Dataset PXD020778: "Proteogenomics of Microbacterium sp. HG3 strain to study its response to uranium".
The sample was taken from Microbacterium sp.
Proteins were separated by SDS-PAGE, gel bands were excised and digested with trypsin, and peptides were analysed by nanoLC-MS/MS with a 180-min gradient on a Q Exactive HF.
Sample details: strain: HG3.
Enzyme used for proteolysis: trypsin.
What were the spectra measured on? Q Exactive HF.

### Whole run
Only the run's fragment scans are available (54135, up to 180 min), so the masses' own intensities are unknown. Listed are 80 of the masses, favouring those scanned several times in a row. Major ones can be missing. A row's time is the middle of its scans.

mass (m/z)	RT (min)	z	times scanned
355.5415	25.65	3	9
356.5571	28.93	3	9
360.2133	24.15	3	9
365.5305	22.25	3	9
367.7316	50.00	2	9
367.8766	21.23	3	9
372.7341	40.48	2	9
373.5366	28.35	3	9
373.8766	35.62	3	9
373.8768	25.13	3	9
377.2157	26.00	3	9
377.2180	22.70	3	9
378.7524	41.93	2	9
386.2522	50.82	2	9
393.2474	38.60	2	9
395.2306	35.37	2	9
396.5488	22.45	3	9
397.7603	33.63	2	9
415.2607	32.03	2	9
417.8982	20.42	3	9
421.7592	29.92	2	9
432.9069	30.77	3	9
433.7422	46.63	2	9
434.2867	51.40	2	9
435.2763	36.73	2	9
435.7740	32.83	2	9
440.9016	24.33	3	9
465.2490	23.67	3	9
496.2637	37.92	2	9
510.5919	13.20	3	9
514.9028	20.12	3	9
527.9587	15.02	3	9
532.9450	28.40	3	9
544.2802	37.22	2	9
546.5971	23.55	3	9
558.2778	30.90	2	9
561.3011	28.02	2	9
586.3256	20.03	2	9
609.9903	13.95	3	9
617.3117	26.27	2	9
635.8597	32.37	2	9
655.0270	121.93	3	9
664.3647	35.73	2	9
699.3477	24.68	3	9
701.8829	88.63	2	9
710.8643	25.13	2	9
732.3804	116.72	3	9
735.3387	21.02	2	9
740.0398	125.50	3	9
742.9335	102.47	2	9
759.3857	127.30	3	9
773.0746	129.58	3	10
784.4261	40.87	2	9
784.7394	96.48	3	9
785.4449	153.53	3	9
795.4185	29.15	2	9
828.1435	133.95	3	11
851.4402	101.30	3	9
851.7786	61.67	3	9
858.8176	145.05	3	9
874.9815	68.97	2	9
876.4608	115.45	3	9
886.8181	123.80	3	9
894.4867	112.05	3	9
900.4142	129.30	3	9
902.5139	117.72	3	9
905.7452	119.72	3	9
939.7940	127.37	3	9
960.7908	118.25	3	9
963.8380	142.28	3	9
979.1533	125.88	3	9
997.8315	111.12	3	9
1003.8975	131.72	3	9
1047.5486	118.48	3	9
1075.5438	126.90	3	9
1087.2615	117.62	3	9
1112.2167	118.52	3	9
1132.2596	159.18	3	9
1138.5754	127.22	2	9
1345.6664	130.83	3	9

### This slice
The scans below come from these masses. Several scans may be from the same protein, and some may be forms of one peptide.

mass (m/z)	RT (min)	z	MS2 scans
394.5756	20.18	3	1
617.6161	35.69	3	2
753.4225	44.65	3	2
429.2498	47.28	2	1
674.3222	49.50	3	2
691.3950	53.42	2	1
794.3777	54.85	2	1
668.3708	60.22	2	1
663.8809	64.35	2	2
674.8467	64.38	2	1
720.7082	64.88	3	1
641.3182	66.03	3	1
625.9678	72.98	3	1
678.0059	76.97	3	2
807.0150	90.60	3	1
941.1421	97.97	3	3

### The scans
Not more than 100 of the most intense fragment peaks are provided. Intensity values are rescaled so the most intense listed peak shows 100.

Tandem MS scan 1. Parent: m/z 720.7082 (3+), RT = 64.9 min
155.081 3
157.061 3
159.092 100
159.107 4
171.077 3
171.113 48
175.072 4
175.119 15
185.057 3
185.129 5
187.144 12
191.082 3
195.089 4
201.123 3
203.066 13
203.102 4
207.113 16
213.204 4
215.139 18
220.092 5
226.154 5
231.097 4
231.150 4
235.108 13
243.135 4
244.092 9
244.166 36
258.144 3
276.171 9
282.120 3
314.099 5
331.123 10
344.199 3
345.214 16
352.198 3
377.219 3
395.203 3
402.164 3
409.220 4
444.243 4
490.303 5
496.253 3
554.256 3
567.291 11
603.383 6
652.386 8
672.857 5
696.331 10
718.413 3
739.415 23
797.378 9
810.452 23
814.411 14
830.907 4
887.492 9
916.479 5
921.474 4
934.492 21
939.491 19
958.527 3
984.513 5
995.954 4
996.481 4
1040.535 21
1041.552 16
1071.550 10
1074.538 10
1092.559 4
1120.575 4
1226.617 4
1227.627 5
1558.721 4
ID: KFTILDSEWTEASGHLTPK 90%
What each peak is: 159.092 [imm W] | 175.072 [int(DS-CO)] | 185.057 [int(DS-H2O)] | 187.144 [int(TI-CO)] | 195.089 [int(GH)] | 203.066 [int(DS)] | 203.102 [int(TE-CO)] | 215.139 [int(TI)] | 226.154 [y2-H2O] | 231.097 [int(TE)] | 244.166 [y2] | 276.171 [b2] | 282.120 [int(SGH)] | 345.214 [y3] | 352.198 [int(HLT)] | 377.219 [b3] | 395.203 [int(SGHL)] | 409.220 [int(GHLT)] | 490.303 [b4] | 603.383 [b5] | 652.386 [y6] | 718.413 [b6] | 739.415 [y7] | 810.452 [y8] | 916.479 [b8-H2O] | 921.474 [y9-H2O] | 934.492 [b8] | 939.491 [y9] | 1040.535 [y10] | 1120.575 [b9] | 1226.617 [y11] | 1227.627 [y11 13C]
Probable co-eluting peptide: LEQSGIFLSYER, 2+, precursor 721.37. Ions: 175.119 [y1] | 243.135 [b2] | 554.256 [y4] | 814.411 [y6] | 984.513 [y8] | 1071.550 [y9]

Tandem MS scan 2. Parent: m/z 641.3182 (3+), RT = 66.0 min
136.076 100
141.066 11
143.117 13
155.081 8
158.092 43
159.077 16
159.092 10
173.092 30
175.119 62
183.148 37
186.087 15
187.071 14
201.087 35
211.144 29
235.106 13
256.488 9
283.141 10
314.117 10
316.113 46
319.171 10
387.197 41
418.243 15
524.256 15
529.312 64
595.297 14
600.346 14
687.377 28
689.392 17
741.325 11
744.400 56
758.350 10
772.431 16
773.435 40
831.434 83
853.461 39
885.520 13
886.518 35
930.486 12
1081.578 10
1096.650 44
ID: EAMGGNVVYAVSGSAPLGSR 99%
What each peak is: 136.076 [imm Y] | 141.066 [int(SA-H2O)] | 158.092 [y1-NH3] | 159.077 [int(SA)] | 173.092 [a2] | 175.119 [y1] | 183.148 [int(PL-CO)] | 201.087 [b2] | 211.144 [int(PL)] | 235.106 [int(YA)] | 314.117 [b3-H2O] | 319.171 [y3] | 529.312 [y5] | 600.346 [y6] | 687.377 [y7] | 741.325 [b8-NH3] | 744.400 [y8] | 758.350 [b8] | 831.434 [y9]

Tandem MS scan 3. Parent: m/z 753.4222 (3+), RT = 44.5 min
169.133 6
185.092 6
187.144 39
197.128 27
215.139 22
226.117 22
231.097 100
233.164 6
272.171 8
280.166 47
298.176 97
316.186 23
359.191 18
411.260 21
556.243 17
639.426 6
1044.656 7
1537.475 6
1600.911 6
ID: ITTLPQGASDHRPILVTVKPD 90%
What each peak is: 187.144 [a2] | 197.128 [b2-H2O] | 215.139 [b2] | 226.117 [int(PQ)] | 231.097 [y2] | 298.176 [b3-H2O] | 316.186 [b3] | 359.191 [y3] | 411.260 [b4-H2O]

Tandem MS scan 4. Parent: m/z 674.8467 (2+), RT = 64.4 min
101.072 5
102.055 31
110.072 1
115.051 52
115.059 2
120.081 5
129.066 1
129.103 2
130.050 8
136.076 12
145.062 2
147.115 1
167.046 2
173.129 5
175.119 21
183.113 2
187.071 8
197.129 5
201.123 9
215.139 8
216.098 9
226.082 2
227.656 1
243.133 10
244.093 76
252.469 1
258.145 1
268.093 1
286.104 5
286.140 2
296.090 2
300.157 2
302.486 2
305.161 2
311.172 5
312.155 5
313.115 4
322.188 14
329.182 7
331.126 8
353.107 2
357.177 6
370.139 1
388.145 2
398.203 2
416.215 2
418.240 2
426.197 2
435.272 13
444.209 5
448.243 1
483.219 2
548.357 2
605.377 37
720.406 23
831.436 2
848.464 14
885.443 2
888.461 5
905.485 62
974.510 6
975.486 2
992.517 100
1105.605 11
ID: GGELSGQDGLLFR 99%
What each peak is: 101.072 [imm Q] | 102.055 [imm E] | 115.051 [b2] | 120.081 [imm F] | 145.062 [int(SG)] | 173.129 [int(LS-CO)] | 175.119 [y1] | 183.113 [int(LS-H2O)] | 187.071 [int(GE)] | 201.123 [int(LS)] | 215.139 [int(EL-CO)] | 216.098 [a3] | 226.082 [b3-H2O] | 243.133 [int(EL)] | 244.093 [b3] | 258.145 [int(LSG)] | 286.140 [int(DGL)] | 300.157 [int(GEL)] | 305.161 [y2-NH3] | 322.188 [y2] | 329.182 [a4] | 357.177 [b4] | 388.145 [int(SGQD)] | 416.215 [a5] | 426.197 [b5-H2O] | 435.272 [y3] | 444.209 [b5] | 483.219 [b6-H2O] | 548.357 [y4] | 605.377 [y5] | 720.406 [y6] | 831.436 [y7-NH3] | 848.464 [y7] | 888.461 [y8-NH3] | 905.485 [y8] | 974.510 [y9-H2O] | 975.486 [y9-NH3] | 992.517 [y9] | 1105.605 [y10]

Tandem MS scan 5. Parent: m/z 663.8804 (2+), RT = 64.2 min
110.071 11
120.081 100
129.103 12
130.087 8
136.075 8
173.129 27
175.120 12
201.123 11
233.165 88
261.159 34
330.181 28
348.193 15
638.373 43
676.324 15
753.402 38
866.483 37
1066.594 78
ID: FISILDVHAGVR 99%
What each peak is: 110.071 [imm H] | 120.081 [imm F] | 173.129 [int(IS-CO)] | 175.120 [y1] | 201.123 [int(IS)] | 233.165 [a2] | 261.159 [b2] | 330.181 [b3-H2O] | 348.193 [b3] | 638.373 [y6] | 753.402 [y7] | 866.483 [y8] | 1066.594 [y10]

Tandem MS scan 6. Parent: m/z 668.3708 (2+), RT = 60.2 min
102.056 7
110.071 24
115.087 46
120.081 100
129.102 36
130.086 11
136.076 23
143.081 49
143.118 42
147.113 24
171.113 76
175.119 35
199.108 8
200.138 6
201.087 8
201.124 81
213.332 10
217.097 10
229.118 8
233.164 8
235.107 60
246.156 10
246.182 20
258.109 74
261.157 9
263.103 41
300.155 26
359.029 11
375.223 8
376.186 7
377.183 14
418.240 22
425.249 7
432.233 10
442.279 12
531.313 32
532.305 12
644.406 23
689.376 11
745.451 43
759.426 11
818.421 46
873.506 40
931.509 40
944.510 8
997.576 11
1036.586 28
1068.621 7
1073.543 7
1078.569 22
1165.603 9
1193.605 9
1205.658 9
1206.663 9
ID: VAEYQTLLTAAR 90%
What each peak is: 102.056 [imm E] | 136.076 [imm Y] | 143.118 [a2] | 171.113 [b2] | 175.119 [y1] | 246.156 [y2] | 300.155 [b3] | 418.240 [y4] | 644.406 [y6] | 745.451 [y7] | 873.506 [y8] | 1036.586 [y9] | 1073.543 [b10-NH3]
Probable co-eluting peptide: AADFLENTVEVK, 2+, precursor 668.34. Ions: 143.081 [b2] | 147.113 [y1] | 246.182 [y2] | 258.109 [b3] | 375.223 [y3] | 689.376 [y6] | 818.421 [y7] | 931.509 [y8] | 1078.569 [y9] | 1193.605 [y10]

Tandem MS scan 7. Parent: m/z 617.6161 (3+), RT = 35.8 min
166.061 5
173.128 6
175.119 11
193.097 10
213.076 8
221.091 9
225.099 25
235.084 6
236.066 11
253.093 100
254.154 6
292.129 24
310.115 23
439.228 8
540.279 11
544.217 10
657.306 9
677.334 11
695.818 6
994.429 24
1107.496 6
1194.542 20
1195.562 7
ID: DHGYALSLSDDHTYTR 99%
What each peak is: 175.119 [y1] | 193.097 [int(GY-CO)] | 221.091 [int(GY)] | 225.099 [a2] | 235.084 [b2-H2O] | 253.093 [b2] | 292.129 [int(GYA)] | 310.115 [b3] | 439.228 [y3] | 540.279 [y4] | 544.217 [b5] | 657.306 [b6] | 677.334 [y5] | 994.429 [y8] | 1107.496 [y9] | 1194.542 [y10]

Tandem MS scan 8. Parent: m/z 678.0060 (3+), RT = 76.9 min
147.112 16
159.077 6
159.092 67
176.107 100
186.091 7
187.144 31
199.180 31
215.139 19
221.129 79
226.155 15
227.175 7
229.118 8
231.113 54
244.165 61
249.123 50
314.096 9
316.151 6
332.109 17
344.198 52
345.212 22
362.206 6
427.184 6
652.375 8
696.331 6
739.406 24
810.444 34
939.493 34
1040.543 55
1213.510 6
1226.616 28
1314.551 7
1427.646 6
Compared with scan 1, the neutral mass is about 128.11 Da lighter. The peaks in common include that scan's y2, y3, y6, y7, y8, y9, y10 and y11. Moved by the same mass: that scan's b4 to 362.206 (b3 here).
ID: FTILDSEWTEASGHLTPK 99%
What each peak is: 147.112 [y1] | 159.077 [int(AS)] | 159.092 [imm W] | 187.144 [int(TI-CO)] | 199.180 [int(IL-CO)] | 215.139 [int(TI)] | 221.129 [a2] | 226.155 [y2-H2O] | 227.175 [int(IL)] | 229.118 [int(LD)] | 231.113 [b2-H2O] | 244.165 [y2] | 249.123 [b2] | 314.096 [int(DSE-H2O)] | 316.151 [int(LDS)] | 332.109 [int(DSE)] | 344.198 [b3-H2O] | 345.212 [y3] | 362.206 [b3] | 652.375 [y6] | 739.406 [y7] | 810.444 [y8] | 939.493 [y9] | 1040.543 [y10] | 1226.616 [y11]

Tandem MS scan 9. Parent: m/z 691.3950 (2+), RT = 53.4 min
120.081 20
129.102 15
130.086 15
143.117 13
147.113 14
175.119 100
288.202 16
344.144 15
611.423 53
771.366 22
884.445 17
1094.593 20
ID: VDEVRGDLPLIR 45%; alternatively VDEVRGDLPLLR 45%
What each peak is, taking the likeliest candidate: 175.119 [y1] | 288.202 [y2] | 344.144 [b3] | 611.423 [y5] | 771.366 [b7] | 884.445 [b8] | 1094.593 [b10]

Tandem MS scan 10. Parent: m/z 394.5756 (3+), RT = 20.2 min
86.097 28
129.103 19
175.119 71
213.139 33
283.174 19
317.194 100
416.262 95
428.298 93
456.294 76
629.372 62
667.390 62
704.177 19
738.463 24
ID: RVTVPGGVVAAR 99%
What each peak is: 175.119 [y1] | 317.194 [y3] | 416.262 [y4] | 428.298 [a4] | 456.294 [b4] | 629.372 [y7] | 667.390 [b7]

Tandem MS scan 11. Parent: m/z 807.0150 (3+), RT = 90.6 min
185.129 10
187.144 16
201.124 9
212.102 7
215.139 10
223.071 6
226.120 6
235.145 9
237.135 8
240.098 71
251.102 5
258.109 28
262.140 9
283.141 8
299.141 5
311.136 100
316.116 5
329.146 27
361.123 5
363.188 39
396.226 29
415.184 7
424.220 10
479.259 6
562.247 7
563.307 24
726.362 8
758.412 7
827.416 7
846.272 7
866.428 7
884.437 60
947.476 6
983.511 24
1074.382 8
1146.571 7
ID: no peptide assigned

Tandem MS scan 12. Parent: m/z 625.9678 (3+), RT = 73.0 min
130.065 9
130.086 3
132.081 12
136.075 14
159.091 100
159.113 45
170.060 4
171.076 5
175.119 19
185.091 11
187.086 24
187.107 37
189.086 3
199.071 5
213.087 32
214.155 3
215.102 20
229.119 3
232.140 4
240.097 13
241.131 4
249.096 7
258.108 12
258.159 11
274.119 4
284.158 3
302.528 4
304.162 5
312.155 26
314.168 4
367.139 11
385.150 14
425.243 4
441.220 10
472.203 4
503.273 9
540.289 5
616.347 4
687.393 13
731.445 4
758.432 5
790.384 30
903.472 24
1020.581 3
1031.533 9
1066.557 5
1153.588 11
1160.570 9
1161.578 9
ID: ESWVDVEQLYSVHER 99%
What each peak is: 136.075 [imm Y] | 159.091 [imm W] | 175.119 [y1] | 189.086 [a2] | 199.071 [b2-H2O] | 304.162 [y2] | 314.168 [y5(2+)] | 385.150 [b3-H2O] | 441.220 [y3] | 472.203 [int(DVEQ)] | 540.289 [y4] | 790.384 [y6] | 903.472 [y7] | 1031.533 [y8] | 1160.570 [y9] | 1161.578 [y9 13C]

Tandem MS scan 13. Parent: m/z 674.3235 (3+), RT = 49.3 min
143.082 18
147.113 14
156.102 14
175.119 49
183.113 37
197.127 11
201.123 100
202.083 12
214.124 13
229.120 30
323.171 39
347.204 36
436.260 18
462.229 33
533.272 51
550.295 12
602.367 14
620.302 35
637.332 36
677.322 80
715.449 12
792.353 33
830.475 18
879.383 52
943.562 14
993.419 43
ID: no reliable match

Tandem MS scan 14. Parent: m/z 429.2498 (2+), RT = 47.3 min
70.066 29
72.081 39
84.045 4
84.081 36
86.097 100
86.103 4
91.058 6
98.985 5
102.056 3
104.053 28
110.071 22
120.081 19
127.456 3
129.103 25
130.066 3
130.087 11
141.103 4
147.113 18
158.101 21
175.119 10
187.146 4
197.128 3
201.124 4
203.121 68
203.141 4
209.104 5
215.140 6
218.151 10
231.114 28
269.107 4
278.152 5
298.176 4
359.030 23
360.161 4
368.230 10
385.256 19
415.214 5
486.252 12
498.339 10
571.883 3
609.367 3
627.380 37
ID: MVEIPIR 95%
What each peak is: 70.066 [imm P] | 72.081 [imm V] | 84.045 [imm E-H2O] | 86.097 [imm L/I] | 102.056 [imm E] | 104.053 [imm M] | 175.119 [y1] | 203.121 [a2] | 231.114 [b2] | 360.161 [b3] | 368.230 [y3-NH3] | 385.256 [y3] | 498.339 [y4] | 609.367 [y5-H2O] | 627.380 [y5]

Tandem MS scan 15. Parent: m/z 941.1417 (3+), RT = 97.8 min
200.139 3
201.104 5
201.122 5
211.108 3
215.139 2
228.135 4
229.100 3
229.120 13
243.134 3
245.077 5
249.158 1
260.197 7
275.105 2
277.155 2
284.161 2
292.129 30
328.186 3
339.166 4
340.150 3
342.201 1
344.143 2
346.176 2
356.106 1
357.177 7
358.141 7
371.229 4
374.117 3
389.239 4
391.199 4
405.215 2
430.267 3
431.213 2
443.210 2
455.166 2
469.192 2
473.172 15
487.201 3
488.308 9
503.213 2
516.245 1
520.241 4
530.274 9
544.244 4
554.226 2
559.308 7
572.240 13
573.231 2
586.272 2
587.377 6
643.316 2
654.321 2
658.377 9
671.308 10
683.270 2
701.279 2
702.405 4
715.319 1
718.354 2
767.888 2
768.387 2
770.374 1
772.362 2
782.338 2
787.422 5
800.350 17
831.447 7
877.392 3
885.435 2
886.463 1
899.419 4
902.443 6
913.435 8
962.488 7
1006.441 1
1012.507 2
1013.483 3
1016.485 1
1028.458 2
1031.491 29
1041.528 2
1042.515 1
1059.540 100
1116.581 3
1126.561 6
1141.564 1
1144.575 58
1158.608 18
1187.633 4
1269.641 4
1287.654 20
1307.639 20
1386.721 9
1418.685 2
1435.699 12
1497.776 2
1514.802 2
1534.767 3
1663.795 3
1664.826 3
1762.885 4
ID: KSTLEVEDEIYQVEVPMEDVVEIK 99%
What each peak is: 200.139 [int(QV-CO)] | 201.122 [int(EV-CO)] | 211.108 [int(EV-H2O)] | 215.139 [int(TL)] | 228.135 [int(QV)] | 229.100 [int(PM)] | 229.120 [int(EV)] | 243.134 [int(LE)] | 245.077 [int(ED)] | 260.197 [y2] | 277.155 [int(IY)] | 292.129 [int(YQ)] | 328.186 [int(VEV)] | 339.166 [int(QVE-H2O)] | 342.201 [int(LEV)] | 344.143 [int(VED)] | 357.177 [int(QVE)] | 358.141 [int(PME)] | 371.229 [y3-H2O] | 389.239 [y3] | 391.199 [int(YQV)] | 405.215 [int(IYQ)] | 430.267 [b4] | 431.213 [int(STLE)] | 443.210 [b8-NH3(2+)] | 473.172 [int(PMED)] | 487.201 [int(EDEI)] | 488.308 [y4] | 516.245 [b9(2+)] | 520.241 [int(YQVE)] | 530.274 [y9(2+)] | 559.308 [b5] | 572.240 [int(PMEDV)] | 587.377 [y5] | 654.321 [b11(2+)] | 658.377 [b6] | 671.308 [int(PMEDVV)] | 702.405 [y6] | 718.354 [b12(2+)] | 767.888 [b13(2+)] | 768.387 [b13(2+) 13C] | 787.422 [b7] | 831.447 [y7] | 902.443 [b8] | 962.488 [y8] | 1013.483 [b9-H2O] | 1031.491 [b9] | 1041.528 [y9-H2O] | 1042.515 [y9-NH3] | 1059.540 [y9] | 1116.581 [a10] | 1126.561 [b10-H2O] | 1144.575 [b10] | 1158.608 [y10] | 1269.641 [y11-H2O] | 1287.654 [y11] | 1307.639 [b11] | 1386.721 [y12] | 1435.699 [b12] | 1534.767 [b13] | 1663.795 [b14] | 1762.885 [b15]

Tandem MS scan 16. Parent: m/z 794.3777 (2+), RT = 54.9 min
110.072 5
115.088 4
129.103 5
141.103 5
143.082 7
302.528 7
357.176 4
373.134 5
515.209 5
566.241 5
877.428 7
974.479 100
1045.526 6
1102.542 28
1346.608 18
ID: AAVDEGAPPTIMMER 99%
What each peak is: 115.088 [a2] | 143.082 [b2] | 357.176 [b4] | 373.134 [int(DEGA)] | 566.241 [y4] | 877.428 [y7] | 974.479 [y8] | 1045.526 [y9] | 1102.542 [y10] | 1346.608 [y12]

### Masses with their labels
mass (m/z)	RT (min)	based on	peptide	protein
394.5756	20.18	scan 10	RVTVPGGVVAAR	-
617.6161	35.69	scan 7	DHGYALSLSDDHTYTR	Endonuclease/exonuclease/phosphatase domain-containing protein (A0A4Y4BB46)
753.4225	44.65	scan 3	ITTLPQGASDHRPILVTVKPD	Endonuclease/exonuclease/phosphatase domain-containing protein (A0A4Y4BB46)
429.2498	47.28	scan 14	MVEIPIR	-
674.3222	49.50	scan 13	unlabelled	-
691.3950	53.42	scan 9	VDEVRGDLPLIR (I or L uncertain)	Acyl-CoA synthetase (A0AAJ5VDP3)
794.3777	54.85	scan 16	AAVDEGAPPTIMMER	-
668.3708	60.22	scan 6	VAEYQTLLTAAR	-
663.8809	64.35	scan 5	FISILDVHAGVR	Acyl-CoA synthetase (A0AAJ5VDP3)
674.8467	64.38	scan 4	GGELSGQDGLLFR	-
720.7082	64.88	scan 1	KFTILDSEWTEASGHLTPK	Acyl-CoA synthetase (A0AAJ5VDP3)
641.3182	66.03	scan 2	EAMGGNVVYAVSGSAPLGSR	Acyl-CoA synthetase (A0AAJ5VDP3)
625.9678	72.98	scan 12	ESWVDVEQLYSVHER	-
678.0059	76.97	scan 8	FTILDSEWTEASGHLTPK	Acyl-CoA synthetase (A0AAJ5VDP3)
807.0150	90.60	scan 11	unlabelled	-
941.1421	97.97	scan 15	KSTLEVEDEIYQVEVPMEDVVEIK	-

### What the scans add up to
- Scans 1, 2, 5, 8 and 9: 5 peptides of Acyl-CoA synthetase (PWF71_06360, A0AAJ5VDP3, Microbacterium maritypicum). These scans cover residues 132-143, 238-249, 339-358 and 559-577 of its 610 residues.
- Scans 3 and 7: 2 peptides of Endonuclease/exonuclease/phosphatase domain-containing protein (MLI01_28770, A0A4Y4BB46, Microbacterium maritypicum). These scans cover residues 166-181 and 202-222 of its 222 residues.